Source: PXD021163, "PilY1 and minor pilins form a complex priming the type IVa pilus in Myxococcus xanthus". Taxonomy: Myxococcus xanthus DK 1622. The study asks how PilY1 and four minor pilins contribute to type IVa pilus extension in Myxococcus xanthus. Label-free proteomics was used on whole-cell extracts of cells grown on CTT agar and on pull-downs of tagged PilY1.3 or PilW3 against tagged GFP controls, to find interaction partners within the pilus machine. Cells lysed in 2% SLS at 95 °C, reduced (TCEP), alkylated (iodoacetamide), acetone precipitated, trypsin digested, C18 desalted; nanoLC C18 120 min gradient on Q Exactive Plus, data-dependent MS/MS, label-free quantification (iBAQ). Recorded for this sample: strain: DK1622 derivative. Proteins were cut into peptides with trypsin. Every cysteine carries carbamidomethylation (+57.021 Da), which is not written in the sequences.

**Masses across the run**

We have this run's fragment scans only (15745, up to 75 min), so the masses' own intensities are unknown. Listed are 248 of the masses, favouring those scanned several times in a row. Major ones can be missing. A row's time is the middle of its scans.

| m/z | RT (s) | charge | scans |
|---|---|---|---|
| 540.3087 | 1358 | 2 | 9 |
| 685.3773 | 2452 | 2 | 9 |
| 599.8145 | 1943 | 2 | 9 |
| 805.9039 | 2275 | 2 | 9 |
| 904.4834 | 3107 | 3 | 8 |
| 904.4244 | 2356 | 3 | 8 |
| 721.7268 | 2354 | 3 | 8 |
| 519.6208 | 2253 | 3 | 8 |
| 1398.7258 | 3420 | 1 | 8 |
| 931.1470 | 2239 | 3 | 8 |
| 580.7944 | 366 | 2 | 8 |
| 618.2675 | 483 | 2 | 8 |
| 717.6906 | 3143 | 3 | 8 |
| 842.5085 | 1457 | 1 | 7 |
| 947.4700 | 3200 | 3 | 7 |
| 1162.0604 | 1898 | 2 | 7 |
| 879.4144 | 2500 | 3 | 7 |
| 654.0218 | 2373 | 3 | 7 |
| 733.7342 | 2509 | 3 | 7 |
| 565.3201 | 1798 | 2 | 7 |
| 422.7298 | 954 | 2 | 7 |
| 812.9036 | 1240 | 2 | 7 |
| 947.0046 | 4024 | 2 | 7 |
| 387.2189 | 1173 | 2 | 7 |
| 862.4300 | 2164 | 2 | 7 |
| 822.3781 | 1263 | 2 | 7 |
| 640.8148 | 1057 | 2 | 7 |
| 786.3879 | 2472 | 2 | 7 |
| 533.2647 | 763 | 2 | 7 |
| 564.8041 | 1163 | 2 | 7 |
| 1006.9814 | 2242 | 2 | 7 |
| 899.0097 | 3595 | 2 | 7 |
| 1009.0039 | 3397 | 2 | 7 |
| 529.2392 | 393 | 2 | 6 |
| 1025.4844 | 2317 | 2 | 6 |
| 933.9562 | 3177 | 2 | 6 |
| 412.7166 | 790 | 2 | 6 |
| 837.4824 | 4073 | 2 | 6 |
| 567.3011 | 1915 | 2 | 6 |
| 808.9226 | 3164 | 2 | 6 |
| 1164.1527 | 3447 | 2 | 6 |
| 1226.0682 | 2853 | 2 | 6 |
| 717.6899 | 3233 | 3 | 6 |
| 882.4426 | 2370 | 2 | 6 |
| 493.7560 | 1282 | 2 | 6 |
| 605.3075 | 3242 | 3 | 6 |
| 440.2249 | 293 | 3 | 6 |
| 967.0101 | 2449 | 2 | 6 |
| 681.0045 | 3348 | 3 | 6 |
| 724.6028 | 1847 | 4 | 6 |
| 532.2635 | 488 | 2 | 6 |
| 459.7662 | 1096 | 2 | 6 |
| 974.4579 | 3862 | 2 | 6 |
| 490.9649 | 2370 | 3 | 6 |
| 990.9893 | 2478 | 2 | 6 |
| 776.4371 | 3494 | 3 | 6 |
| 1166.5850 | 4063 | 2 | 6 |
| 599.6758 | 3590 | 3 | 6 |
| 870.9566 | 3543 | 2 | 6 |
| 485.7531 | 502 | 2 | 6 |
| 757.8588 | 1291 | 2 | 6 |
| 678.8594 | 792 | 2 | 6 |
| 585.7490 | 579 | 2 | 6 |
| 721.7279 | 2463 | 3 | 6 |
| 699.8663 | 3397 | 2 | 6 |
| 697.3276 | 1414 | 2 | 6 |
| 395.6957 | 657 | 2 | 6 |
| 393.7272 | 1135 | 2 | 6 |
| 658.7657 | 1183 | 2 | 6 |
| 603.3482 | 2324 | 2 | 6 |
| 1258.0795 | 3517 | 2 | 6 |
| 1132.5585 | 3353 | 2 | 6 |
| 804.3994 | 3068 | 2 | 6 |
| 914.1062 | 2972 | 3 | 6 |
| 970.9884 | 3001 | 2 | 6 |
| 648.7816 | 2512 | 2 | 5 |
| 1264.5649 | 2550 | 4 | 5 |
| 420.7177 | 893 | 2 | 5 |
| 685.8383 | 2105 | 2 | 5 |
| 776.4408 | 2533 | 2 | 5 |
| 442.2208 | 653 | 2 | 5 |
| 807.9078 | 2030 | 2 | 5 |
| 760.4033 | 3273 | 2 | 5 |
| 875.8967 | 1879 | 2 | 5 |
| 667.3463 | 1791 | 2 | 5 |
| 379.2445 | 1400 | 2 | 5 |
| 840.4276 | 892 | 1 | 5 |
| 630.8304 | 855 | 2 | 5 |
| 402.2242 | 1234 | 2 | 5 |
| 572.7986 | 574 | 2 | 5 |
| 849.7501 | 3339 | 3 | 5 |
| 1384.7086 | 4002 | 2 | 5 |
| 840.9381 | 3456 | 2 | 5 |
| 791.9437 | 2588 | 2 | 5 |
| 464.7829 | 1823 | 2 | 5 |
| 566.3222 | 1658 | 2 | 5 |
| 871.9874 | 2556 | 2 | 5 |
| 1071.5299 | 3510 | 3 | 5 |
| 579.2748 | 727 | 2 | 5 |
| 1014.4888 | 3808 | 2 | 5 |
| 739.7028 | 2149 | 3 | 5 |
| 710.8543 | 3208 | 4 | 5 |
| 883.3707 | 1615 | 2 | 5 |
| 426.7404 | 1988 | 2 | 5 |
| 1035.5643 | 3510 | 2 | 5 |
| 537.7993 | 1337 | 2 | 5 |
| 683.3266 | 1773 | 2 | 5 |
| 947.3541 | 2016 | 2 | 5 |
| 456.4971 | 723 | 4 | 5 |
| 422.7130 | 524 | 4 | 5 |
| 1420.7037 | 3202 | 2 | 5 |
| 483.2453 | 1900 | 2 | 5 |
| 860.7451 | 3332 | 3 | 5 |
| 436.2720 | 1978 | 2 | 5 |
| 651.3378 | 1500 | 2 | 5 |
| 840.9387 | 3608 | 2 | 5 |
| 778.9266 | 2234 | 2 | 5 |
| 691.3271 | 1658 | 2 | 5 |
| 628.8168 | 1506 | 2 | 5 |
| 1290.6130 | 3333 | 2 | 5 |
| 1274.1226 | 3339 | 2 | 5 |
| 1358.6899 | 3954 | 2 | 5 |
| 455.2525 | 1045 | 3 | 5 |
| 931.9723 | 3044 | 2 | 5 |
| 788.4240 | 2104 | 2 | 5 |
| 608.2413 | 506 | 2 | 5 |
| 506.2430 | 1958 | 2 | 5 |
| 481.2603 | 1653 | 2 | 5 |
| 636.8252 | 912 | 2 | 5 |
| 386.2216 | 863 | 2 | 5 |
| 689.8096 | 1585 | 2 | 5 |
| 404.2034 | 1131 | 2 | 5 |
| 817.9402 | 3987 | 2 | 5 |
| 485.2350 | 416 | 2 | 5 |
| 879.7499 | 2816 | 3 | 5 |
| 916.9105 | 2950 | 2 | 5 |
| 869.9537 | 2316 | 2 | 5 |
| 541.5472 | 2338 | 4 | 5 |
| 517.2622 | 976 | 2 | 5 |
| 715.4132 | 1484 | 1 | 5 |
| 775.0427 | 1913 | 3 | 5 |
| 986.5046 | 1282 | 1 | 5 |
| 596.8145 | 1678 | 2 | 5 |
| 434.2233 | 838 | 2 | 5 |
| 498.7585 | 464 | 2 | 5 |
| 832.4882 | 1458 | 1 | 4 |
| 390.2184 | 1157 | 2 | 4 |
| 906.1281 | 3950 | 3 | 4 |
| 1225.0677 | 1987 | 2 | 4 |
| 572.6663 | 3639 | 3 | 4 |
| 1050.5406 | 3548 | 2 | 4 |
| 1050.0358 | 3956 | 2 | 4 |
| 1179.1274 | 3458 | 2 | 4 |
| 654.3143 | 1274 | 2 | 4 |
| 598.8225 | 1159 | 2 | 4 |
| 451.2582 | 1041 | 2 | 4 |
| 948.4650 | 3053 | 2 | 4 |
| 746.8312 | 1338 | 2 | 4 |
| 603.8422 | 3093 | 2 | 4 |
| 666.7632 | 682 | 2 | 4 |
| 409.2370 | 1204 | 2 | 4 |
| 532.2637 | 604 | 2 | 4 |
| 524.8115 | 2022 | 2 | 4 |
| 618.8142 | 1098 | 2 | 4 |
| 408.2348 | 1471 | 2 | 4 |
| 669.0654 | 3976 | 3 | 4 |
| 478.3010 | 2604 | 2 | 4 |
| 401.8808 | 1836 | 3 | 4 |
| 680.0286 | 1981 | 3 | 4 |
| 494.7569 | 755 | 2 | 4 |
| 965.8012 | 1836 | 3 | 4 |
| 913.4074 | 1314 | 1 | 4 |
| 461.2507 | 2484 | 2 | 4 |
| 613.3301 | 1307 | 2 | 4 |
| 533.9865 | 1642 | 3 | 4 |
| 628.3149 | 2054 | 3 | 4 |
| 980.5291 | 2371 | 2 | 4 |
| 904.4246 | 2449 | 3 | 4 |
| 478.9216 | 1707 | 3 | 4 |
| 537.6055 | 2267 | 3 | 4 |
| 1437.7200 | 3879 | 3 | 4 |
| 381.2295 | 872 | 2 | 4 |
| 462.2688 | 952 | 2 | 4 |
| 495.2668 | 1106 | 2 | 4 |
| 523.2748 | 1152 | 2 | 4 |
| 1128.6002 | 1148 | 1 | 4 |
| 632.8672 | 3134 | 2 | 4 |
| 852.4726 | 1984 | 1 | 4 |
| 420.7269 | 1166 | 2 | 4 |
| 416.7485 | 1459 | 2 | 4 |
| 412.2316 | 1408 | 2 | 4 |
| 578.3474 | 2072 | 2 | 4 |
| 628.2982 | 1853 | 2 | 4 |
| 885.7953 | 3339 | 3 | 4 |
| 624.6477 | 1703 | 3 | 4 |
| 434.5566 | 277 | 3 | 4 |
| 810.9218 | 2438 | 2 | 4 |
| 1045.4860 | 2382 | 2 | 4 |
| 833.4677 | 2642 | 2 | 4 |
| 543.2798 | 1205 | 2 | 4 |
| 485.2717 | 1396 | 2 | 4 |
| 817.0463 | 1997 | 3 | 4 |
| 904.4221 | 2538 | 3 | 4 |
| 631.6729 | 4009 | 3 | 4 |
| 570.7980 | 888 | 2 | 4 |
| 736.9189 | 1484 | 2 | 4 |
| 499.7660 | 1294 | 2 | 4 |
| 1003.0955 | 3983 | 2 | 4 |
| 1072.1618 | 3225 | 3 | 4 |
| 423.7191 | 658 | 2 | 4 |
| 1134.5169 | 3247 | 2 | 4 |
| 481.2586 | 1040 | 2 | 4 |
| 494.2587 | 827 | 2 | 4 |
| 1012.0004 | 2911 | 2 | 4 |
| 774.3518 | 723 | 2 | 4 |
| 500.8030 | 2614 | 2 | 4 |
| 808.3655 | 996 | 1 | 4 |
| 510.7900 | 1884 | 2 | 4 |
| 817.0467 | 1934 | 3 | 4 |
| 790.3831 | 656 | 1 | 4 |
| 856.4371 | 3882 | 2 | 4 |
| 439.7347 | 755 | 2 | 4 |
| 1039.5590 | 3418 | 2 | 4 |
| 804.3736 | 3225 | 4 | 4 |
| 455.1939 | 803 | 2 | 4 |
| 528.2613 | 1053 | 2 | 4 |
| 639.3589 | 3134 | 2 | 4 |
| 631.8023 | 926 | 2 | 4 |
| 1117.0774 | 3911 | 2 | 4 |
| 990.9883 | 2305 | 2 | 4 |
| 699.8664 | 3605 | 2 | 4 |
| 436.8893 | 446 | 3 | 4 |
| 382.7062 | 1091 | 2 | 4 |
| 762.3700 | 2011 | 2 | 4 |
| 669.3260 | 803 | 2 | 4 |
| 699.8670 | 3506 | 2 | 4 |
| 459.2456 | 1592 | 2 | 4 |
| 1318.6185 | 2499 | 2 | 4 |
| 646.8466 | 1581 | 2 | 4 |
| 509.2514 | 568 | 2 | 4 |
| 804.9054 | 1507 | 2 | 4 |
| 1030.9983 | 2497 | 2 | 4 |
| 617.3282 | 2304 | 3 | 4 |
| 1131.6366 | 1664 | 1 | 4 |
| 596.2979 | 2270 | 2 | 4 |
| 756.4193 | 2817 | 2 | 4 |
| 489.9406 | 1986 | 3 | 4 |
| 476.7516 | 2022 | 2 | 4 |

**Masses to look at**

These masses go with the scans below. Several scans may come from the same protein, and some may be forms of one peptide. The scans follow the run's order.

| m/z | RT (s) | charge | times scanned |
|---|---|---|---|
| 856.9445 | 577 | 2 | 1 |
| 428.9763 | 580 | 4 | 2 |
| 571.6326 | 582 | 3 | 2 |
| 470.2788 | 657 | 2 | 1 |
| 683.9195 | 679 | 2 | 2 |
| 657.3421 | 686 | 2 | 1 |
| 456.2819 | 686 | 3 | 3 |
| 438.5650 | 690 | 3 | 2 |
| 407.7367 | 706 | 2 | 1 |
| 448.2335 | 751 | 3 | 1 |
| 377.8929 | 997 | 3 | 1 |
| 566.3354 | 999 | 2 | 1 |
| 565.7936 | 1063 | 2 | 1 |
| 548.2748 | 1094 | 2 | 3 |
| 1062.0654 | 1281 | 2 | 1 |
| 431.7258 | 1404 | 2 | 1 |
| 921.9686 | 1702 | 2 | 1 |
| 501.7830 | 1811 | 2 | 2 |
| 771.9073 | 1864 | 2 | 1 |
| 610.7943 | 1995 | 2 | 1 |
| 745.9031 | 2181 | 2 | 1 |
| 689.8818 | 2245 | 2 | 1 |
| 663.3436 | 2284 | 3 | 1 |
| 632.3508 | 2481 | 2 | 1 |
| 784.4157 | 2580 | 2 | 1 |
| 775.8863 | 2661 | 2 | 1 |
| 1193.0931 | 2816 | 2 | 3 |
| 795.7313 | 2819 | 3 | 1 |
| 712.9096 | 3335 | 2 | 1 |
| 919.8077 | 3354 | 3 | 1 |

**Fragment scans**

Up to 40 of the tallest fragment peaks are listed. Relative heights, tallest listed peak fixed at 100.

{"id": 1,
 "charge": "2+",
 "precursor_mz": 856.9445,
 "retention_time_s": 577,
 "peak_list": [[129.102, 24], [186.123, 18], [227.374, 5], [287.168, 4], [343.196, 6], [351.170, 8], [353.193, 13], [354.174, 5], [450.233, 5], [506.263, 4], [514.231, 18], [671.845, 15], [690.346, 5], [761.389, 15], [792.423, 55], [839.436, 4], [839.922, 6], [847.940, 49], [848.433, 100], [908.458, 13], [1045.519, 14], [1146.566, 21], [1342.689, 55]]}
Peak labels:
* 690.346 = y7
* 761.389 = y8
* 908.458 = y9
* 1045.519 = y10
* 1146.566 = y11
* 1342.689 = y13
* 671.845 = y13^2+
* 353.193 = b4-H2O
* 354.174 = b4-NH3
* 847.940 = prec-H2O^2+
* 848.433 = prec-NH3^2+
* 186.123 = internal GK
Candidate: QGGKPVTHFAGGVSNTR
Match confidence: probable

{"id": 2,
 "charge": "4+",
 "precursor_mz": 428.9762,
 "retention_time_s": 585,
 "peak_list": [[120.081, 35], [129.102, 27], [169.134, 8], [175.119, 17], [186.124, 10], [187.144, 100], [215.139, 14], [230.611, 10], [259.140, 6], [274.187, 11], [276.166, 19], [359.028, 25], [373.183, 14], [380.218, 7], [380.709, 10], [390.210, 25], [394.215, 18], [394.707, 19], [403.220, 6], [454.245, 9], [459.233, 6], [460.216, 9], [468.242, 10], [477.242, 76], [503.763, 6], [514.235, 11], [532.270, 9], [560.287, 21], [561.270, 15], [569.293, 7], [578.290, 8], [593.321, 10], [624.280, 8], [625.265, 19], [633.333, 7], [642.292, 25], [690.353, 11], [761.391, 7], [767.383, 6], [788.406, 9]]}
Peak labels:
* 175.119 = y1
* 276.166 = y2
* 390.210 = y3
* 477.242 = y4
* 633.333 = y6
* 690.353 = y7
* 761.391 = y8
* 403.220 = b8^2+
* 569.293 = b12^2+
* 259.140 = y2-NH3
* 373.183 = y3-NH3
* 459.233 = y4-H2O
* 460.216 = y4-NH3
* 230.611 = y4-NH3^2+
* 788.406 = b8-NH3
* 394.215 = b8-H2O^2+
* 394.707 = b8-NH3^2+
* 468.242 = b9-NH3^2+
* 503.763 = b10-NH3^2+
* 532.270 = b11-NH3^2+
* 560.287 = b12-H2O^2+
* 186.124 = internal GK
* 120.081 = Imm-F
Candidate: QGGKPVTHFAGGVSNTR
Match confidence: confident

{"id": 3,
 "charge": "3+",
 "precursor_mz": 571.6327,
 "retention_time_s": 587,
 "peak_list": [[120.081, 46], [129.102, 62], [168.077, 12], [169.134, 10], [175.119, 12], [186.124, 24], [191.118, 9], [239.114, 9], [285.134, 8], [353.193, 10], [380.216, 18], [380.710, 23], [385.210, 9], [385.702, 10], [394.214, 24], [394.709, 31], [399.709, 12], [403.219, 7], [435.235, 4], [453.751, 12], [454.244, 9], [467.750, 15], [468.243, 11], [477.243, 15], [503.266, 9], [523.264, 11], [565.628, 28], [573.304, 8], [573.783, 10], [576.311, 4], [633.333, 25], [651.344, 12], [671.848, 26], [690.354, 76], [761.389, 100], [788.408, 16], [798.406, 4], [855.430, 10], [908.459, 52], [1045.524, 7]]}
The same neutral mass as scan 2, in a different charge state and at about the same time. Shared peaks include that scan's b8^2+, y1, y4, y6, y7 and y8.
Peak labels:
* 175.119 = y1
* 477.243 = y4
* 576.311 = y5
* 633.333 = y6
* 690.354 = y7
* 761.389 = y8
* 908.459 = y9
* 1045.524 = y10
* 523.264 = y10^2+
* 573.783 = y11^2+
* 671.848 = y13^2+
* 403.219 = b8^2+
* 168.077 = b2-H2O
* 353.193 = b4-H2O
* 651.344 = b7-NH3
* 788.408 = b8-NH3
* 394.214 = b8-H2O^2+
* 394.709 = b8-NH3^2+
* 467.750 = b9-H2O^2+
* 468.243 = b9-NH3^2+
* 503.266 = b10-H2O^2+
* 565.628 = prec-H2O^3+
* 186.124 = internal GK
* 239.114 = internal TH
* 285.134 = internal HF
* 435.235 = internal PVTH
* 120.081 = Imm-F
Candidate: QGGKPVTHFAGGVSNTR
Match confidence: confident

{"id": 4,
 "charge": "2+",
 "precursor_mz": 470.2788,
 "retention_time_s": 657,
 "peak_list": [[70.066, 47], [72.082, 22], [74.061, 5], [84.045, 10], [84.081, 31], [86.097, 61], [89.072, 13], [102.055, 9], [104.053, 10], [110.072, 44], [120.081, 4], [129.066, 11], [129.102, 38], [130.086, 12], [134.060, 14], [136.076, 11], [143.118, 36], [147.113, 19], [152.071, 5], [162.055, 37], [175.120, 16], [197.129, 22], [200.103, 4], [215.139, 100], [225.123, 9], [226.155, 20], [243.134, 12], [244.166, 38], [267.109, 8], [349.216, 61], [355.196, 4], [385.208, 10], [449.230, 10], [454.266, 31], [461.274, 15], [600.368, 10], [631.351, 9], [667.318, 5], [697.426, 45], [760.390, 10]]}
Peak labels:
* 147.113 = y1
* 244.166 = y2
* 600.368 = y5
* 697.426 = y6
* 349.216 = y6^2+
* 243.134 = b2
* 129.102 = y1-H2O
* 130.086 = y1-NH3
* 226.155 = y2-H2O
* 454.266 = y4-H2O
* 225.123 = b2-H2O
* 102.055 = a1
* 215.139 = a2
* 461.274 = prec-H2O^2+
* 197.129 = internal VP
* 355.196 = internal PKE
* 70.066 = Imm-P
* 72.082 = Imm-V
* 84.045 = Imm-E-H2O
* 84.081 = Imm-K-NH3
* 86.097 = Imm-L/I
Candidate: EIPKEVPK
Match confidence: confident

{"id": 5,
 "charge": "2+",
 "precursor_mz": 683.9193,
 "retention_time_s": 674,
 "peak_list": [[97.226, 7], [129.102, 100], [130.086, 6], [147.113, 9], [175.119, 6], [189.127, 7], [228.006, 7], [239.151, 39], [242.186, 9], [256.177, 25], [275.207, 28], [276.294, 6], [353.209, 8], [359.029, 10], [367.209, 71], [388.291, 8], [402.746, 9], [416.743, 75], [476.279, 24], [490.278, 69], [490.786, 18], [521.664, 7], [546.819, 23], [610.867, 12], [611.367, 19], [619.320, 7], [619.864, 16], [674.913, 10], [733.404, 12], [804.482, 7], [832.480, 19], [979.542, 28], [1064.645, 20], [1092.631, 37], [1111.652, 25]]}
Peak labels:
* 147.113 = y1
* 275.207 = y2
* 388.291 = y3
* 1111.652 = y10
* 256.177 = b2
* 733.404 = b7
* 367.209 = b7^2+
* 832.480 = b8
* 416.743 = b8^2+
* 979.542 = b9
* 490.278 = b9^2+
* 1092.631 = b10
* 546.819 = b10^2+
* 610.867 = b11^2+
* 129.102 = y1-H2O
* 130.086 = y1-NH3
* 239.151 = b2-NH3
* 804.482 = a8
* 674.913 = prec-H2O^2+
* 242.186 = internal LK
Candidate: VRPVSGHVFLKK
Match confidence: confident

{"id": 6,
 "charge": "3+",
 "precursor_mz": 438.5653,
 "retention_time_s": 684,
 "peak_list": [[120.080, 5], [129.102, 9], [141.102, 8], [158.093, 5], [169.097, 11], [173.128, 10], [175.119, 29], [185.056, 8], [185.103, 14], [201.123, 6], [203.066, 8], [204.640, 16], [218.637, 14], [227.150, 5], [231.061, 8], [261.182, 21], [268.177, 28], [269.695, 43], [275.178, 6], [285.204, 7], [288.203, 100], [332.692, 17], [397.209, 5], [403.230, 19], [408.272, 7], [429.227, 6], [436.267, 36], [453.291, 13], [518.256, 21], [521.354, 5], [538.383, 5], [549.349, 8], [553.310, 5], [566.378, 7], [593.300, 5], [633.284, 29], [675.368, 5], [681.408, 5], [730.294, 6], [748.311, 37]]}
Peak labels:
* 175.119 = y1
* 288.203 = y2
* 403.230 = y3
* 518.256 = y4
* 633.284 = y5
* 748.311 = y6
* 593.300 = y10^2+
* 285.204 = b2
* 453.291 = b4
* 227.150 = b4^2+
* 566.378 = b5
* 681.408 = b6
* 158.093 = y1-NH3
* 730.294 = y6-H2O
* 268.177 = b2-NH3
* 436.267 = b4-NH3
* 218.637 = b4-NH3^2+
* 549.349 = b5-NH3
* 275.178 = b5-NH3^2+
* 332.692 = b6-NH3^2+
* 538.383 = a5
* 141.102 = internal PA-CO
* 169.097 = internal PA
* 203.066 = internal DD-CO
* 231.061 = internal DD
* 397.209 = internal PALD
Candidate: KRPALDDDDLR
Match confidence: confident

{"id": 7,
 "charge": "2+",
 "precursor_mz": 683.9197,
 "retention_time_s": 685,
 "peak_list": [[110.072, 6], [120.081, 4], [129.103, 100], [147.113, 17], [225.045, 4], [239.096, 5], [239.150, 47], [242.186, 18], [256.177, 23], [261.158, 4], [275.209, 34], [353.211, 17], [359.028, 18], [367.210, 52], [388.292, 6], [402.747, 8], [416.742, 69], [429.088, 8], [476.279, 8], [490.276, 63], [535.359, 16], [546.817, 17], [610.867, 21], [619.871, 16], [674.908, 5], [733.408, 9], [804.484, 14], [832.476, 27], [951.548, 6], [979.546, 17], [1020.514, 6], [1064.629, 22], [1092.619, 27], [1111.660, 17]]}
The same precursor as scan 5 and at about the same time. Shared peaks include scan 5's b9^2+, b10, b10^2+, b11^2+, y1, y2, y3 and y10.
Peak labels:
* 147.113 = y1
* 275.209 = y2
* 388.292 = y3
* 535.359 = y4
* 1111.660 = y10
* 256.177 = b2
* 733.408 = b7
* 367.210 = b7^2+
* 832.476 = b8
* 416.742 = b8^2+
* 979.546 = b9
* 490.276 = b9^2+
* 1092.619 = b10
* 546.817 = b10^2+
* 610.867 = b11^2+
* 129.103 = y1-H2O
* 239.150 = b2-NH3
* 804.484 = a8
* 951.548 = a9
* 1064.629 = a10
* 674.908 = prec-H2O^2+
* 242.186 = internal LK
* 261.158 = internal FL
* 110.072 = Imm-H
* 120.081 = Imm-F
Candidate: VRPVSGHVFLKK
Match confidence: confident

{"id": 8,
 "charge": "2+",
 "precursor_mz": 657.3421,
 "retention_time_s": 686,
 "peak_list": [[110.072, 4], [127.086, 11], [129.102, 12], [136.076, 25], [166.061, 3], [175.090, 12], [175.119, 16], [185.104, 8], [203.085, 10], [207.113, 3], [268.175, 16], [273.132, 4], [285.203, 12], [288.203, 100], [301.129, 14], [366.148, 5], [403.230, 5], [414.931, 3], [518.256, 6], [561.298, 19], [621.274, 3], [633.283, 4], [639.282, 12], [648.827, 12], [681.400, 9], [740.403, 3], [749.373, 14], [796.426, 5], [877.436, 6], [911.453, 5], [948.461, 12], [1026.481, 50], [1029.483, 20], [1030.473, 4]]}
Same neutral mass as scan 6, at another charge and at about the same time. Recurring here: scan 6's b2, b6, y1, y2, y3, y4 and y5.
Peak labels:
* 175.119 = y1
* 288.203 = y2
* 403.230 = y3
* 518.256 = y4
* 633.283 = y5
* 1029.483 = y9
* 285.203 = b2
* 681.400 = b6
* 796.426 = b7
* 911.453 = b8
* 1026.481 = b9
* 366.148 = y6-NH3^2+
* 268.175 = b2-NH3
* 648.827 = prec-NH3^2+
Candidate: KRPALDDDDLR
Match confidence: confident

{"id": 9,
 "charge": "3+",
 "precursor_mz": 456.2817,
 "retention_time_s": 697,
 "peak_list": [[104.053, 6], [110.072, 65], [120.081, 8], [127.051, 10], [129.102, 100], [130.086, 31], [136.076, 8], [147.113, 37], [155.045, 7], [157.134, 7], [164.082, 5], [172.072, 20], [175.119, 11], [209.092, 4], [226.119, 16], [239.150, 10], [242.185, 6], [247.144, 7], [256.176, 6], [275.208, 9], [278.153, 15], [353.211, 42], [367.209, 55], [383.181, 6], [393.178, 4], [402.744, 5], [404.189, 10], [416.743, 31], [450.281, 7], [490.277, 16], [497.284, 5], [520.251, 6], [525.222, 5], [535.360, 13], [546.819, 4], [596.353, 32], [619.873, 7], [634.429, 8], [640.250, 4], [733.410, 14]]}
The same neutral mass as scan 5, at another charge and at about the same time. Recurring here: scan 5's b2, b7, b7^2+, b8^2+, b9^2+, b10^2+, y1 and y2.
Peak labels:
* 147.113 = y1
* 275.208 = y2
* 535.360 = y4
* 634.429 = y5
* 256.176 = b2
* 596.353 = b6
* 733.410 = b7
* 367.209 = b7^2+
* 416.743 = b8^2+
* 490.277 = b9^2+
* 546.819 = b10^2+
* 129.102 = y1-H2O
* 130.086 = y1-NH3
* 239.150 = b2-NH3
* 450.281 = prec-H2O^3+
* 242.185 = internal LK
* 247.144 = internal VF
* 497.284 = internal HVFL
* 110.072 = Imm-H
* 120.081 = Imm-F
Candidate: VRPVSGHVFLKK
Match confidence: confident

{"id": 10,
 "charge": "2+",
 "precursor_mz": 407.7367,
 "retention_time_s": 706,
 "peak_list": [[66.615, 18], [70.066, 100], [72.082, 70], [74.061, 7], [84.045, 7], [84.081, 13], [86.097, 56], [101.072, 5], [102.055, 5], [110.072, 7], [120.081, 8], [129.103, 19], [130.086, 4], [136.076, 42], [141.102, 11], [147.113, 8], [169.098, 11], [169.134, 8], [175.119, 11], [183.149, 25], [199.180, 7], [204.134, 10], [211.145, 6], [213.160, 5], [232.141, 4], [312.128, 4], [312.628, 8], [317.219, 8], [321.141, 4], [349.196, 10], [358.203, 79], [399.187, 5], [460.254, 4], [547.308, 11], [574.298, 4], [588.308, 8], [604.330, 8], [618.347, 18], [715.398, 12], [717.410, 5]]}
Peak labels:
* 147.113 = y1
* 204.134 = y2
* 317.219 = y3
* 547.308 = y5
* 618.347 = y6
* 715.398 = y7
* 358.203 = y7^2+
* 129.103 = y1-H2O
* 130.086 = y1-NH3
* 349.196 = y7-H2O^2+
* 169.134 = a2
* 141.102 = internal PA-CO
* 169.098 = internal PA
* 399.187 = internal PATE
* 70.066 = Imm-P
* 72.082 = Imm-V
* 74.061 = Imm-T
* 84.045 = Imm-E-H2O
* 84.081 = Imm-K-NH3
* 86.097 = Imm-L/I
* 102.055 = Imm-E
Candidate: VPATELGK
Match confidence: confident

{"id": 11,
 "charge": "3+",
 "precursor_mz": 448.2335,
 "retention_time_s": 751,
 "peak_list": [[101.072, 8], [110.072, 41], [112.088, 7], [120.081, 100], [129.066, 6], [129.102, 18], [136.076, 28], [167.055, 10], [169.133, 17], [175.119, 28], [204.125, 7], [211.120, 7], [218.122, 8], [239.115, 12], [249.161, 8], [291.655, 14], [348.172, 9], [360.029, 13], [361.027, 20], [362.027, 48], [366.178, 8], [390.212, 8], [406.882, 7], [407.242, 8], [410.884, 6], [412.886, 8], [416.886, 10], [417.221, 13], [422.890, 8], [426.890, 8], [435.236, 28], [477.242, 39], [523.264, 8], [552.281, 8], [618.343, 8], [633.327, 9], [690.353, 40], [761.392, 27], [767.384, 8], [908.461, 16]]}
Compared with scan 1, the neutral mass is about 370.20 Da lighter. Recurring here: that scan's y7, y8 and y9.
Peak labels:
* 175.119 = y1
* 390.212 = y3
* 477.242 = y4
* 633.327 = y6
* 690.353 = y7
* 761.392 = y8
* 908.461 = y9
* 523.264 = y10^2+
* 435.236 = b4
* 218.122 = b4^2+
* 291.655 = b5^2+
* 767.384 = b8
* 417.221 = b4-H2O
* 169.133 = a2
* 407.242 = a4
* 101.072 = internal AG-CO
* 129.066 = internal AG
* 211.120 = internal TH-CO
* 239.115 = internal TH
* 110.072 = Imm-H
* 112.088 = Imm-R-NH3
* 120.081 = Imm-F
Candidate: PVTHFAGGVSNTR
Match confidence: confident

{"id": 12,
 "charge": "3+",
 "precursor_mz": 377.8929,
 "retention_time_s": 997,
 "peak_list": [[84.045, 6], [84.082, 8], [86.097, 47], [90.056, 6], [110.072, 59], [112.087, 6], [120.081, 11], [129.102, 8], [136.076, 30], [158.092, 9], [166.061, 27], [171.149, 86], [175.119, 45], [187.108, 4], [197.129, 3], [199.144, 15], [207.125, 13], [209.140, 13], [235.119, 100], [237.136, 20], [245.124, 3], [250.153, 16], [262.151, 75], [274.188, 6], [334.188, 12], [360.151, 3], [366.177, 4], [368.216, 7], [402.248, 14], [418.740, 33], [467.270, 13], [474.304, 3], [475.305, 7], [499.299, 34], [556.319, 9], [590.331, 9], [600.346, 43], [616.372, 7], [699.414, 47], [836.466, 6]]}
Peak labels:
* 175.119 = y1
* 274.188 = y2
* 402.248 = y4
* 499.299 = y5
* 250.153 = y5^2+
* 600.346 = y6
* 699.414 = y7
* 836.466 = y8
* 418.740 = y8^2+
* 467.270 = y9^2+
* 199.144 = b2
* 158.092 = y1-NH3
* 171.149 = a2
* 197.129 = internal VP
* 207.125 = internal PH-CO
* 209.140 = internal HV-CO
* 235.119 = internal PH
* 237.136 = internal HV
* 334.188 = internal VPH
* 110.072 = Imm-H
* 112.087 = Imm-R-NH3
Candidate: VVPHVTPGAVR
Match confidence: confident

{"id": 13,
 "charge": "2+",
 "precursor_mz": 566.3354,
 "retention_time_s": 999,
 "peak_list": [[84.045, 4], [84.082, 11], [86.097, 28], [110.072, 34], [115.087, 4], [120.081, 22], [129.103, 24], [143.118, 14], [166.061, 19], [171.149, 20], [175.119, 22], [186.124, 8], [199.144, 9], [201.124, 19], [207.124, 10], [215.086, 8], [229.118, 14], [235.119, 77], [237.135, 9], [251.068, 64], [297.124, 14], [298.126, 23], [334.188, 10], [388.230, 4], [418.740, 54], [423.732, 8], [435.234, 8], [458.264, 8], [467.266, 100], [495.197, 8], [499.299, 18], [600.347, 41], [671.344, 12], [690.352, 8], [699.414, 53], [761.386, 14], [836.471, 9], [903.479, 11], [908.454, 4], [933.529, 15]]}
Same neutral mass as scan 12, in a different charge state and at about the same time. Recurring here: that scan's b2, y1, y5, y6, y7, y8, y8^2+ and y9^2+.
Peak labels:
* 175.119 = y1
* 499.299 = y5
* 600.347 = y6
* 699.414 = y7
* 836.471 = y8
* 418.740 = y8^2+
* 933.529 = y9
* 467.266 = y9^2+
* 199.144 = b2
* 458.264 = y9-H2O^2+
* 171.149 = a2
* 201.124 = internal VT
* 207.124 = internal PH-CO
* 235.119 = internal PH
* 237.135 = internal HV
* 334.188 = internal VPH
* 435.234 = internal PHVT
* 110.072 = Imm-H
Candidate: VVPHVTPGAVR
Match confidence: confident

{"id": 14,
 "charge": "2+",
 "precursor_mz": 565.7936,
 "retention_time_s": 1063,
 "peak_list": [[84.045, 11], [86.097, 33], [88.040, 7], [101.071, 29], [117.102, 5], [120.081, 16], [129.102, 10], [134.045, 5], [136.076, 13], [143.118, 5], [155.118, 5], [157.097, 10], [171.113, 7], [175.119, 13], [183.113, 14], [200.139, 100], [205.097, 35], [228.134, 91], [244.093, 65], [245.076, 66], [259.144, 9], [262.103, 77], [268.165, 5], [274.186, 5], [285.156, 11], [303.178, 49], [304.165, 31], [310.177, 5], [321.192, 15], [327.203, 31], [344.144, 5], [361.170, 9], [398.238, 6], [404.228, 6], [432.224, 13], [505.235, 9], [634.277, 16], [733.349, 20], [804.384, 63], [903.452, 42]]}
Peak labels:
* 175.119 = y1
* 303.178 = y2
* 505.235 = y4
* 634.277 = y5
* 733.349 = y6
* 804.384 = y7
* 903.452 = y8
* 228.134 = b2
* 327.203 = b3
* 398.238 = b4
* 310.177 = b3-NH3
* 200.139 = a2
* 143.118 = internal VA-CO
* 171.113 = internal VA
* 244.093 = internal DQ
* 84.045 = Imm-E-H2O
* 86.097 = Imm-L/I
* 88.040 = Imm-D
* 101.071 = Imm-Q
Candidate: NLVAVESDQR
Match confidence: confident

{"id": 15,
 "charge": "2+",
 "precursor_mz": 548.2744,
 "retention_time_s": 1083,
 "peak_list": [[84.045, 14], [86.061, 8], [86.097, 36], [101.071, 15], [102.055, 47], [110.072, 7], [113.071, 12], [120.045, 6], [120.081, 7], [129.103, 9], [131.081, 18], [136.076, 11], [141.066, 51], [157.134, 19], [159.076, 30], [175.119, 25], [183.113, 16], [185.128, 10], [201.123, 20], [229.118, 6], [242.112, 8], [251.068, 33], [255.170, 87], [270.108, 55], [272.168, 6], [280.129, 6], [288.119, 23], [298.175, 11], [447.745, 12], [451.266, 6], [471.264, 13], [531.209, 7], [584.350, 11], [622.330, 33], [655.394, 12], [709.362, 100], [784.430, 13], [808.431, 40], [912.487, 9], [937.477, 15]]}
Peak labels:
* 175.119 = y1
* 451.266 = y3
* 622.330 = y5
* 709.362 = y6
* 808.431 = y7
* 937.477 = y8
* 159.076 = b2
* 288.119 = b3
* 141.066 = b2-H2O
* 270.108 = b3-H2O
* 131.081 = a2
* 201.123 = internal EV-CO
* 229.118 = internal EV
* 84.045 = Imm-E-H2O
* 86.097 = Imm-L/I
* 102.055 = Imm-E
* 136.076 = Imm-Y
Candidate: GTEVSGNYLR
Match confidence: confident
Likely interfering peptide: AIQEAIAQPR (2+, m/z 548.81): b2 185.128, y4 471.264, y5 584.350, y7 784.430, y8 912.487

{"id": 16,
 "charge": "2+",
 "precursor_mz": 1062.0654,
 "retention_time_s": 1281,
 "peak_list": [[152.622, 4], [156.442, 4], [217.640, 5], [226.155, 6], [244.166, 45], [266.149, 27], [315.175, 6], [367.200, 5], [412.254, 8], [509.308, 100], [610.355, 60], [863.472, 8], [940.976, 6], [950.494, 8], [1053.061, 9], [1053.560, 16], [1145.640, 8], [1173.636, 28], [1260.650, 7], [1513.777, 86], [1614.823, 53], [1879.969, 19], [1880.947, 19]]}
Peak labels:
* 244.166 = y2
* 412.254 = y4
* 509.308 = y5
* 610.355 = y6
* 950.494 = y9
* 1260.650 = y13
* 315.175 = b3
* 863.472 = b9
* 1173.636 = b13
* 1513.777 = b16
* 1614.823 = b17
* 1879.969 = b20
* 226.155 = y2-H2O
* 1145.640 = a13
* 1053.061 = prec-H2O^2+
* 1053.560 = prec-NH3^2+
* 266.149 = internal PAP
* 367.200 = internal TPPA
Candidate: ASRPAPSPVPAAAPQDTPPAPK
Match confidence: probable

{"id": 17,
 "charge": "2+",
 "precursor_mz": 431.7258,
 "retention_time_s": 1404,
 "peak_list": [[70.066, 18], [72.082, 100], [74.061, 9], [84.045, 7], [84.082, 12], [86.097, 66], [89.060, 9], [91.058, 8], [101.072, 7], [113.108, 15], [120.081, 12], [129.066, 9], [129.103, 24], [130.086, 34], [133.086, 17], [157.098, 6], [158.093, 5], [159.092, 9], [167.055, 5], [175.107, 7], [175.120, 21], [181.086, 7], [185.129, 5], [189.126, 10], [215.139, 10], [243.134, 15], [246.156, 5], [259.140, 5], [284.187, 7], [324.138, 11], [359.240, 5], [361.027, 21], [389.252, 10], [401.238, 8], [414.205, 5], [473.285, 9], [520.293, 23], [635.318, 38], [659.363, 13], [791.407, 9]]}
Peak labels:
* 175.120 = y1
* 389.252 = y3
* 520.293 = y4
* 635.318 = y5
* 791.407 = y7
* 129.066 = b2
* 158.093 = y1-NH3
* 259.140 = y2-NH3
* 101.072 = a2
* 129.103 = internal GV-CO
* 157.098 = internal GV
* 215.139 = internal LT
* 72.082 = Imm-V
* 74.061 = Imm-T
* 86.097 = Imm-L/I
Candidate: AGVDMLTR
Match confidence: confident

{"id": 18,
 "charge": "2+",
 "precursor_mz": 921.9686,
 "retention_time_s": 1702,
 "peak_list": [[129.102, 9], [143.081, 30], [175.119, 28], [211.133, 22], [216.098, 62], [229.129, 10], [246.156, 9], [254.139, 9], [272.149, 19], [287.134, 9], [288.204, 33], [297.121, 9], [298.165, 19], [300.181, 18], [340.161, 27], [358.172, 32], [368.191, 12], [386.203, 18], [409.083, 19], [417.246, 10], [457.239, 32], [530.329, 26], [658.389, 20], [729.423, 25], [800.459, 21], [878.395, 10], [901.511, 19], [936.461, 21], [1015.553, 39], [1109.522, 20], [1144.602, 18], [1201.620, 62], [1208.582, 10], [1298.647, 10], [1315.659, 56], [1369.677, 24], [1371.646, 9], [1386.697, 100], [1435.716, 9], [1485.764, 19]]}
Peak labels:
* 175.119 = y1
* 288.204 = y2
* 417.246 = y3
* 530.329 = y4
* 658.389 = y5
* 729.423 = y6
* 800.459 = y7
* 901.511 = y8
* 1015.553 = y9
* 1144.602 = y10
* 1201.620 = y11
* 1315.659 = y12
* 1386.697 = y13
* 1485.764 = y14
* 143.081 = b2
* 358.172 = b4
* 457.239 = b5
* 1369.677 = y13-NH3
* 340.161 = b4-H2O
* 216.098 = internal SQ
* 287.134 = internal ASQ
* 386.203 = internal ASQV
Candidate: AASQVANGENTAAQLEIR
Match confidence: confident

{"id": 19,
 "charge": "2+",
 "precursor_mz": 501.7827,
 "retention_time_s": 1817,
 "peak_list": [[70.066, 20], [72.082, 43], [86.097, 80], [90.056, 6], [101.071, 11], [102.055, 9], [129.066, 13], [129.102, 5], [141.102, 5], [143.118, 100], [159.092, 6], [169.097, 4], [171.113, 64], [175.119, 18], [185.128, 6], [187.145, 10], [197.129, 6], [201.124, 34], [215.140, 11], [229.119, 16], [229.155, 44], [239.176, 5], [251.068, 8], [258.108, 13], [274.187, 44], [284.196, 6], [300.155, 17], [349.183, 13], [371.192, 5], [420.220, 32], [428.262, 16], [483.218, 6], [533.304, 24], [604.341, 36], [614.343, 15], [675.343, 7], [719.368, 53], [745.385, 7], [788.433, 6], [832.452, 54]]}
Peak labels:
* 175.119 = y1
* 349.183 = y3
* 420.220 = y4
* 533.304 = y5
* 604.341 = y6
* 719.368 = y7
* 832.452 = y8
* 171.113 = b2
* 284.196 = b3
* 143.118 = a2
* 185.128 = internal AL
* 201.124 = internal LD-CO
* 229.119 = internal LD
* 300.155 = internal LDA
* 371.192 = internal DALA
* 72.082 = Imm-V
* 86.097 = Imm-L/I
Candidate: AVLDALASSR
Match confidence: confident

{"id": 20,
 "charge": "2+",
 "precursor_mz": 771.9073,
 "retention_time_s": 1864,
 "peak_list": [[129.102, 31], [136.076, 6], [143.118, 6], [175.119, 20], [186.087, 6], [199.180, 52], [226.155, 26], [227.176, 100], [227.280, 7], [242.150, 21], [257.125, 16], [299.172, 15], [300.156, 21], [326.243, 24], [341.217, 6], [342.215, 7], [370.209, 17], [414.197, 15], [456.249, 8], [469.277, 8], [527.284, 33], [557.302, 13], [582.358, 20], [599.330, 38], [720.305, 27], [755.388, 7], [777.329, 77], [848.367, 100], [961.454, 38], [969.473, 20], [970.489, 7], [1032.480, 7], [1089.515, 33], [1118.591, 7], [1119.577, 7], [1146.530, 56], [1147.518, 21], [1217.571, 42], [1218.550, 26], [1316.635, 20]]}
Peak labels:
* 175.119 = y1
* 720.305 = y7
* 777.329 = y8
* 848.367 = y9
* 961.454 = y10
* 1032.480 = y11
* 1089.515 = y12
* 1146.530 = y13
* 1217.571 = y14
* 1316.635 = y15
* 227.176 = b2
* 326.243 = b3
* 582.358 = b7
* 199.180 = a2
* 186.087 = internal AGG
* 242.150 = internal GAI
* 257.125 = internal AGGA
* 299.172 = internal GGAI
* 341.217 = internal LVAG
Candidate: ILVAGGAIAGPGSCSGR
Match confidence: confident

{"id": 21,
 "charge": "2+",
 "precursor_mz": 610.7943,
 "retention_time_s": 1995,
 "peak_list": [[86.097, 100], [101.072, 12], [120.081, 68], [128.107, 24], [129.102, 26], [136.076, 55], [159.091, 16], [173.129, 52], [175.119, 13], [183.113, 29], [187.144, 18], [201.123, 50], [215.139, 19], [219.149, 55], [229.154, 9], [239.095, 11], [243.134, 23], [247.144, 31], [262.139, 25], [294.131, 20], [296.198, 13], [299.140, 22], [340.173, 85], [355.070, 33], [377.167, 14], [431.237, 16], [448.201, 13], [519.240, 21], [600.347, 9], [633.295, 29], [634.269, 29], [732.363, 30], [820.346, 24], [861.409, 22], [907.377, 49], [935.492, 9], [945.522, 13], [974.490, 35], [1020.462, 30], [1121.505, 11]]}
Peak labels:
* 262.139 = y2
* 377.167 = y3
* 448.201 = y4
* 519.240 = y5
* 634.269 = y6
* 820.346 = y7
* 907.377 = y8
* 1020.462 = y9
* 1121.505 = y10
* 201.123 = b2
* 129.102 = y1-H2O
* 183.113 = b2-H2O
* 296.198 = b3-H2O
* 173.129 = a2
* 187.144 = internal TL-CO
* 215.139 = internal TL
* 86.097 = Imm-L/I
* 159.091 = Imm-W
Candidate: VTLSWDAADDK
Match confidence: confident

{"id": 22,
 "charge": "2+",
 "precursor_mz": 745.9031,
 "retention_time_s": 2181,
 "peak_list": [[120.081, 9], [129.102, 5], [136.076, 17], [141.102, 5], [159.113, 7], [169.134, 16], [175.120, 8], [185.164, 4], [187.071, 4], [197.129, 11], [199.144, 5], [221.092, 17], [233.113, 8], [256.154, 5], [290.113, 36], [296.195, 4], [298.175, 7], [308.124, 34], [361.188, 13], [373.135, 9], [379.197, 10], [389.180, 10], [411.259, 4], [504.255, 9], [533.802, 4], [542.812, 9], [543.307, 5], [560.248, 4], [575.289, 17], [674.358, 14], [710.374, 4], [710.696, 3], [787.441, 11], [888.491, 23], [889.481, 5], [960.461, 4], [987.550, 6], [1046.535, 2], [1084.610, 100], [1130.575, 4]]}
Peak labels:
* 175.120 = y1
* 575.289 = y7
* 674.358 = y8
* 787.441 = y9
* 888.491 = y10
* 1084.610 = y12
* 542.812 = y12^2+
* 221.092 = b2
* 308.124 = b3
* 987.550 = b10
* 533.802 = y12-H2O^2+
* 290.113 = b3-H2O
* 389.180 = b4-H2O
* 169.134 = internal VP-CO
* 197.129 = internal VP
* 296.195 = internal VPV
* 298.175 = internal PVT
* 411.259 = internal PVTL
* 136.076 = Imm-Y
Candidate: YGSVPVTLVASGGGAR
Match confidence: confident

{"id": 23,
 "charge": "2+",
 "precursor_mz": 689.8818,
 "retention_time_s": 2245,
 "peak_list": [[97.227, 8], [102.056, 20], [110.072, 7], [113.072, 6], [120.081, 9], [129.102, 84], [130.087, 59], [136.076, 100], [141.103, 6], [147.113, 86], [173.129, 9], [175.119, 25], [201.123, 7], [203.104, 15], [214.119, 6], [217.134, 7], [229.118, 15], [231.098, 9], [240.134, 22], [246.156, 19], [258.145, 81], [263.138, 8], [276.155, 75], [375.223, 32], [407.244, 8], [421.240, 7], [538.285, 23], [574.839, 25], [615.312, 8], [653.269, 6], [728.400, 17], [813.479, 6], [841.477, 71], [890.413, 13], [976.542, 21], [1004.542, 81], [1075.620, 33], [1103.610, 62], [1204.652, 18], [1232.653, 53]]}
Peak labels:
* 147.113 = y1
* 276.155 = y2
* 375.223 = y3
* 538.285 = y4
* 574.839 = y9^2+
* 231.098 = b2
* 615.312 = b5
* 728.400 = b6
* 841.477 = b7
* 421.240 = b7^2+
* 1004.542 = b8
* 1103.610 = b9
* 1232.653 = b10
* 129.102 = y1-H2O
* 130.087 = y1-NH3
* 258.145 = y2-H2O
* 203.104 = a2
* 813.479 = a7
* 976.542 = a8
* 1075.620 = a9
* 1204.652 = a10
* 201.123 = internal DL-CO
* 229.118 = internal DL
* 263.138 = internal YV
* 102.056 = Imm-E
* 136.076 = Imm-Y
Candidate: TELRDLIYVEK
Match confidence: confident

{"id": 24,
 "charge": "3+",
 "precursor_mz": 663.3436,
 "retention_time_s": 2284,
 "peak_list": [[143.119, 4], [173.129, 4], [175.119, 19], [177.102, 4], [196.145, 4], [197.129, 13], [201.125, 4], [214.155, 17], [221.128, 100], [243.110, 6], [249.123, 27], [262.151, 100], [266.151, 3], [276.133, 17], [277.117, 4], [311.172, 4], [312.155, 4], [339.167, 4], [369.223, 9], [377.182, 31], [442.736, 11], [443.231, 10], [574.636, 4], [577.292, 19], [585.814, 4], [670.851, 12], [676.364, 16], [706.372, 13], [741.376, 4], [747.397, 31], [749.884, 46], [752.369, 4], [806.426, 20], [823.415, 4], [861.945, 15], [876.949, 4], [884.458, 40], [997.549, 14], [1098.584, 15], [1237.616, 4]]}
Peak labels:
* 175.119 = y1
* 262.151 = y2
* 676.364 = y6
* 747.397 = y7
* 884.458 = y8
* 442.736 = y8^2+
* 997.549 = y9
* 1098.584 = y10
* 670.851 = y13^2+
* 749.884 = y15^2+
* 249.123 = b2
* 377.182 = b3
* 577.292 = b5
* 706.372 = b14^2+
* 806.426 = b16^2+
* 741.376 = y15-NH3^2+
* 861.945 = y17-NH3^2+
* 221.128 = a2
* 173.129 = internal IS-CO
* 201.125 = internal IS
* 243.110 = internal AGN
* 276.133 = internal FQ
Candidate: TFQISAGNATLHAVTVDSR
Match confidence: confident

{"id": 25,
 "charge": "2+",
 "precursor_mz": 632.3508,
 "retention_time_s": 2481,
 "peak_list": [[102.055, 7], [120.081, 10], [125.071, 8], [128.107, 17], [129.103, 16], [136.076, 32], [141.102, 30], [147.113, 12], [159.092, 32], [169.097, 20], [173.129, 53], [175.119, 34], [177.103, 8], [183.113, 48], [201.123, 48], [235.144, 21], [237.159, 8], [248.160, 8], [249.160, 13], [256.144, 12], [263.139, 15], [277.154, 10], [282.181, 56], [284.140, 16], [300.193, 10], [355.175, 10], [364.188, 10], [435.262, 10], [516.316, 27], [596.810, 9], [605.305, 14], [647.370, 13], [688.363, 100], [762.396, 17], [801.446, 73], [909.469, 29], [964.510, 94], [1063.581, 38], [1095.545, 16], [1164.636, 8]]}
Peak labels:
* 175.119 = y1
* 516.316 = y4
* 688.363 = y6
* 801.446 = y7
* 964.510 = y8
* 1063.581 = y9
* 1164.636 = y10
* 201.123 = b2
* 300.193 = b3
* 183.113 = b2-H2O
* 282.181 = b3-H2O
* 173.129 = a2
* 235.144 = internal VY-CO
* 249.160 = internal YL-CO
* 263.139 = internal VY
* 277.154 = internal YL
* 364.188 = internal TVY
* 102.055 = Imm-E
* 136.076 = Imm-Y
Candidate: VTVYLGDEVIR
Match confidence: confident
Likely interfering peptide: APWFDGGATLTK (2+, m/z 632.32): y1 147.113, b2 169.097, y2 248.160, b3 355.175, y7 647.370, y8 762.396, y9 909.469, y10 1095.545

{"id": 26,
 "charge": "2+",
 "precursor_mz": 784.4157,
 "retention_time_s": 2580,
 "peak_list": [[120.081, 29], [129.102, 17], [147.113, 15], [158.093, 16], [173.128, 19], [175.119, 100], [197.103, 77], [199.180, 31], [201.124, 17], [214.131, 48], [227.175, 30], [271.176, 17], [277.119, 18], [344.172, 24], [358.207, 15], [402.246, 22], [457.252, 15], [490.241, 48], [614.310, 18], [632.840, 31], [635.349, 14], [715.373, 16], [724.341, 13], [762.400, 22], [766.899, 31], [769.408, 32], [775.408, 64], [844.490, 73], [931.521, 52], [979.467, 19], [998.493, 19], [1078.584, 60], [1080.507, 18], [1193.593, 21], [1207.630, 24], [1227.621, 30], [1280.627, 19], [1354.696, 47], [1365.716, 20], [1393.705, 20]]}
Peak labels:
* 175.119 = y1
* 844.490 = y8
* 931.521 = y9
* 1078.584 = y10
* 1207.630 = y11
* 1354.696 = y12
* 214.131 = b2
* 490.241 = b4
* 724.341 = b6
* 979.467 = b9
* 1080.507 = b10
* 1193.593 = b11
* 1280.627 = b12
* 1393.705 = b13
* 158.093 = y1-NH3
* 271.176 = y2-NH3
* 358.207 = y3-NH3
* 457.252 = y9-H2O^2+
* 197.103 = b2-NH3
* 344.172 = b3-NH3
* 1365.716 = a13
* 775.408 = prec-H2O^2+
* 173.128 = internal LS-CO
* 201.124 = internal LS
* 277.119 = internal FE
* 120.081 = Imm-F
Candidate: GRFEFSPSATLSLR
Match confidence: confident

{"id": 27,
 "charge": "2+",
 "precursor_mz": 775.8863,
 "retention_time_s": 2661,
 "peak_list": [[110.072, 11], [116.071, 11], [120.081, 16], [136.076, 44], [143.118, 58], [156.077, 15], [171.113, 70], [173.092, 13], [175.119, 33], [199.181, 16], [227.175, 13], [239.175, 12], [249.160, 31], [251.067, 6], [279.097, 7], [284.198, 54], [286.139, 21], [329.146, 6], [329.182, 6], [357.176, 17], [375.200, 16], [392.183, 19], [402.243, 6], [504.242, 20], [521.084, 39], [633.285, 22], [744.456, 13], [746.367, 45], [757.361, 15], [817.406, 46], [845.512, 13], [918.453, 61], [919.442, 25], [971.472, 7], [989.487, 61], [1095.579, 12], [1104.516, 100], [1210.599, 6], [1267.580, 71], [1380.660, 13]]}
Peak labels:
* 175.119 = y1
* 375.200 = y3
* 504.242 = y4
* 633.285 = y5
* 746.367 = y6
* 817.406 = y7
* 918.453 = y8
* 989.487 = y9
* 1104.516 = y10
* 1267.580 = y11
* 1380.660 = y12
* 171.113 = b2
* 284.198 = b3
* 971.472 = y9-H2O
* 143.118 = a2
* 173.092 = internal AT
* 199.181 = internal IL-CO
* 227.175 = internal IL
* 279.097 = internal YD
* 392.183 = internal LYD
* 136.076 = Imm-Y
Candidate: GILYDATALEEAER
Match confidence: confident

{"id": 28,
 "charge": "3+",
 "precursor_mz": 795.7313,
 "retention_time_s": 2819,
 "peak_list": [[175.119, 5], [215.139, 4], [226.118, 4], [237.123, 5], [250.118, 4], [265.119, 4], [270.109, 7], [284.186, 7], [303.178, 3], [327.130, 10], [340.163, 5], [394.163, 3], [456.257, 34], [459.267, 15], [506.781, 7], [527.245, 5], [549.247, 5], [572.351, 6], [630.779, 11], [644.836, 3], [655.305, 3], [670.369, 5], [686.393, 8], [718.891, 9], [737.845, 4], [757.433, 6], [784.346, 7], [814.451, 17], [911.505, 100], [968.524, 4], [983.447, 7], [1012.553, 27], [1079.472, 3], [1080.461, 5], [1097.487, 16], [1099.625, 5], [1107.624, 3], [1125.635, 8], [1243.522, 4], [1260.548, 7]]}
Peak labels:
* 175.119 = y1
* 303.178 = y3
* 459.267 = y5
* 572.351 = y6
* 686.393 = y7
* 757.433 = y8
* 814.451 = y9
* 911.505 = y10
* 456.257 = y10^2+
* 1012.553 = y11
* 506.781 = y11^2+
* 1125.635 = y12
* 327.130 = b4
* 527.245 = b6
* 655.305 = b8
* 784.346 = b9
* 983.447 = b11
* 1097.487 = b12
* 1260.548 = b13
* 1107.624 = y12-H2O
* 1079.472 = b12-H2O
* 1080.461 = b12-NH3
* 1243.522 = b13-NH3
* 215.139 = internal LT
* 226.118 = internal PGA
* 270.109 = internal PGD
* 340.163 = internal PGAN
Candidate: GPGDSLGAEAQNYLTPGANLGVGAR
Match confidence: confident

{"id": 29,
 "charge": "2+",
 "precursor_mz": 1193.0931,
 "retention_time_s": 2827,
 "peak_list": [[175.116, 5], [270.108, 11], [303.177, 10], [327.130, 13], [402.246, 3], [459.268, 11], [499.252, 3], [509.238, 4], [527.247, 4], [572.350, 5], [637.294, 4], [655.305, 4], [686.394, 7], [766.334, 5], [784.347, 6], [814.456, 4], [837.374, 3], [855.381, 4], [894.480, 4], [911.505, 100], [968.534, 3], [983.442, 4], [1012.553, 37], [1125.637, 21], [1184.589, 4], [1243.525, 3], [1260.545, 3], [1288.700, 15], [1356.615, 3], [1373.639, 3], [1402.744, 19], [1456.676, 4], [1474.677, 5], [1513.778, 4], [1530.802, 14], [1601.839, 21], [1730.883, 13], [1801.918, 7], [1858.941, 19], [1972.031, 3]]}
Same neutral mass as scan 28, in a different charge state and at about the same time. The peaks in common include scan 28's y3, y5, y6, y7, y9, y10, y11 and y12.
Peak labels:
* 175.116 = y1
* 303.177 = y3
* 402.246 = y4
* 459.268 = y5
* 572.350 = y6
* 686.394 = y7
* 814.456 = y9
* 911.505 = y10
* 1012.553 = y11
* 1125.637 = y12
* 1288.700 = y13
* 1402.744 = y14
* 1530.802 = y15
* 1601.839 = y16
* 1730.883 = y17
* 1801.918 = y18
* 1858.941 = y19
* 1972.031 = y20
* 327.130 = b4
* 527.247 = b6
* 655.305 = b8
* 784.347 = b9
* 855.381 = b10
* 983.442 = b11
* 1260.545 = b13
* 1373.639 = b14
* 1474.677 = b15
* 894.480 = y10-NH3
* 1513.778 = y15-NH3
* 509.238 = b6-H2O
* 637.294 = b8-H2O
* 766.334 = b9-H2O
* 837.374 = b10-H2O
* 1243.525 = b13-NH3
* 1356.615 = b14-NH3
* 1456.676 = b15-H2O
* 499.252 = a6
* 1184.589 = prec-NH3^2+
* 270.108 = internal PGD
Candidate: GPGDSLGAEAQNYLTPGANLGVGAR
Match confidence: confident

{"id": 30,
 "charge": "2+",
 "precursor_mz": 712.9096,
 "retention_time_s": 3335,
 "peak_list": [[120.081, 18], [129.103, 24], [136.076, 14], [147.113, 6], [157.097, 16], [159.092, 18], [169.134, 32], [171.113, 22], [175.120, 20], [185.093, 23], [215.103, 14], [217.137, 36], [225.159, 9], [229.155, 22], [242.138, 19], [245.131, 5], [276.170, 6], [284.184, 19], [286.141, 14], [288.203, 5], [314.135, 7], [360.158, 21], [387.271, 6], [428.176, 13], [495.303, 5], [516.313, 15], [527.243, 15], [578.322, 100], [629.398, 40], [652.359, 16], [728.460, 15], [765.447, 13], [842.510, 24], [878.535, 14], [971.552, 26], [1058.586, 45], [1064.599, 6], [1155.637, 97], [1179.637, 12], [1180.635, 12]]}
Peak labels:
* 175.120 = y1
* 288.203 = y2
* 387.271 = y3
* 516.313 = y4
* 629.398 = y5
* 728.460 = y6
* 842.510 = y7
* 971.552 = y8
* 1058.586 = y9
* 1155.637 = y10
* 578.322 = y10^2+
* 171.113 = b2
* 129.103 = internal GV-CO
* 157.097 = internal GV
* 185.093 = internal PS
* 314.135 = internal PSE
* 428.176 = internal PSEN
* 527.243 = internal PSENV
Candidate: LGVPSENVLEVLR
Match confidence: confident

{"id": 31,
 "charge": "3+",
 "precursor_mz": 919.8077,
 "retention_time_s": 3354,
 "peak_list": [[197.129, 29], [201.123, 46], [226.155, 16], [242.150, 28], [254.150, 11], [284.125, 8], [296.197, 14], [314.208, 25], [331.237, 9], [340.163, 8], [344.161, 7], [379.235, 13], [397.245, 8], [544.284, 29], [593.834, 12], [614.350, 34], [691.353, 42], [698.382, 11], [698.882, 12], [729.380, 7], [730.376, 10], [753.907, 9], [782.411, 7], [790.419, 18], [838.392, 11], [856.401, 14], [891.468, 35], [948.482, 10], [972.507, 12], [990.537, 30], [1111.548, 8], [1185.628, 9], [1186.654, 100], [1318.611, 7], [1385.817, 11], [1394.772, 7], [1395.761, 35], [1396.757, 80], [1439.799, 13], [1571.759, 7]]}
Peak labels:
* 544.284 = y5
* 691.353 = y6
* 790.419 = y7
* 891.468 = y8
* 990.537 = y9
* 1186.654 = y11
* 593.834 = y11^2+
* 1439.799 = y14
* 284.125 = b3
* 856.401 = b9
* 1318.611 = b13
* 1571.759 = b16
* 838.392 = b9-H2O
* 197.129 = internal VP
* 201.123 = internal SI
* 254.150 = internal PGV
* 296.197 = internal VPV
* 397.245 = internal PVVT
Candidate: GPEASIEATPYTTPGVPVVTVFPSGQR
Match confidence: probable

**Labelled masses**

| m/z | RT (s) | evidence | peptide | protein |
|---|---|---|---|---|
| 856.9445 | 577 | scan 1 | QGGKPVTHFAGGVSNTR | PEGA domain-containing protein (Q1D0E3) |
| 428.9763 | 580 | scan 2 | QGGKPVTHFAGGVSNTR | PEGA domain-containing protein (Q1D0E3) |
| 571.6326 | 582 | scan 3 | QGGKPVTHFAGGVSNTR | PEGA domain-containing protein (Q1D0E3) |
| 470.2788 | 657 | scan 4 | EIPKEVPK | TonB protein (Q1DCB7) |
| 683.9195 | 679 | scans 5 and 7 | VRPVSGHVFLKK | Outer membrane beta-barrel domain-containing protein (Q1D9B4) |
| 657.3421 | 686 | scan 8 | KRPALDDDDLR | PEGA domain-containing protein (Q1D0E3) |
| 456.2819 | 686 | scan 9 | VRPVSGHVFLKK | Outer membrane beta-barrel domain-containing protein (Q1D9B4) |
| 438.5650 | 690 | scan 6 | KRPALDDDDLR | PEGA domain-containing protein (Q1D0E3) |
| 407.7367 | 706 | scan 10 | VPATELGK | Fibronectin type III domain protein (Q1D315) |
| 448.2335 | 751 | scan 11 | PVTHFAGGVSNTR | PEGA domain-containing protein (Q1D0E3) |
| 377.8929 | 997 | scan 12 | VVPHVTPGAVR | Fibronectin type III domain protein (Q1D315) |
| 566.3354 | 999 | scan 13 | VVPHVTPGAVR | Fibronectin type III domain protein (Q1D315) |
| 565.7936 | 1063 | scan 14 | NLVAVESDQR | Fibronectin type III domain protein (Q1D315) |
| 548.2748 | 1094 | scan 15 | GTEVSGNYLR | Outer membrane beta-barrel domain-containing protein (Q1D9B4) |
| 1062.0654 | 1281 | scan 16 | ASRPAPSPVPAAAPQDTPPAPK | PEGA domain-containing protein (Q1D0E3) |
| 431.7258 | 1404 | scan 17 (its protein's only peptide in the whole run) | AGVDMLTR | Oxidoreductase, short chain dehydrogenase/reductase family (Q1D048) (rests on one peptide) |
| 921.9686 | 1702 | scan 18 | AASQVANGENTAAQLEIR | PEGA domain-containing protein (Q1D0E3) |
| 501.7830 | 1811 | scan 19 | AVLDALASSR | TonB protein (Q1DCB7) |
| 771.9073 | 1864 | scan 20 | ILVAGGAIAGPGSCSGR | Delta-60 repeat domain-containing protein (Q1CZ29) |
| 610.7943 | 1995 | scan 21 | VTLSWDAADDK | Fibronectin type III domain protein (Q1D315) |
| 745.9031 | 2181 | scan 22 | YGSVPVTLVASGGGAR | Delta-60 repeat domain-containing protein (Q1CZ29) |
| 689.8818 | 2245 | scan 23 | TELRDLIYVEK | Outer membrane beta-barrel domain-containing protein (Q1D9B4) |
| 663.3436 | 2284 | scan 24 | TFQISAGNATLHAVTVDSR | Delta-60 repeat domain-containing protein (Q1CZ29) |
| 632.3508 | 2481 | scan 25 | VTVYLGDEVIR | Fibronectin type III domain protein (Q1D315) |
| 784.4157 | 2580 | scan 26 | GRFEFSPSATLSLR | Outer membrane beta-barrel domain-containing protein (Q1D9B4) |
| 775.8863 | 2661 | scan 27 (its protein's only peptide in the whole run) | GILYDATALEEAER | Glutamate--cysteine ligase (Q1D080) (rests on one peptide) |
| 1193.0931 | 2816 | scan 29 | GPGDSLGAEAQNYLTPGANLGVGAR | Outer membrane beta-barrel domain-containing protein (Q1D9B4) |
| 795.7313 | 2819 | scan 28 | GPGDSLGAEAQNYLTPGANLGVGAR | Outer membrane beta-barrel domain-containing protein (Q1D9B4) |
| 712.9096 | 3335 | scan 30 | LGVPSENVLEVLR | frzA |
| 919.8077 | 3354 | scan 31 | GPEASIEATPYTTPGVPVVTVFPSGQR | Fibronectin type III domain protein (Q1D315) |

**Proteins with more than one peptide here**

- Scans 1, 2, 3, 6, 8, 11, 16 and 18: 5 peptides of PEGA domain-containing protein (MXAN_5743, Q1D0E3). These scans cover residues 161-178, 377-393, 482-503 and 596-606 of its 608 residues.
- Scans 4 and 19: 2 peptides of TonB protein (MXAN_1449, Q1DCB7). These scans cover residues 94-101 and 216-225 of its 250 residues.
- Scans 5, 7, 9, 15, 23, 26, 28 and 29: 5 peptides of Outer membrane beta-barrel domain-containing protein (MXAN_2540, Q1D9B4). These scans cover residues 47-72, 184-208 and 219-239 of its 256 residues.
- Scans 10, 12, 13, 14, 21, 25 and 31: 6 peptides of Fibronectin type III domain protein (MXAN_4796, Q1D315). These scans cover residues 111-142, 165-172, 196-222 and 242-252 of its 391 residues.
- Scans 20, 22 and 24: 3 peptides of Delta-60 repeat domain-containing protein (MXAN_6213, Q1CZ29). These scans cover residues 159-174, 279-295 and 322-340 of its 591 residues.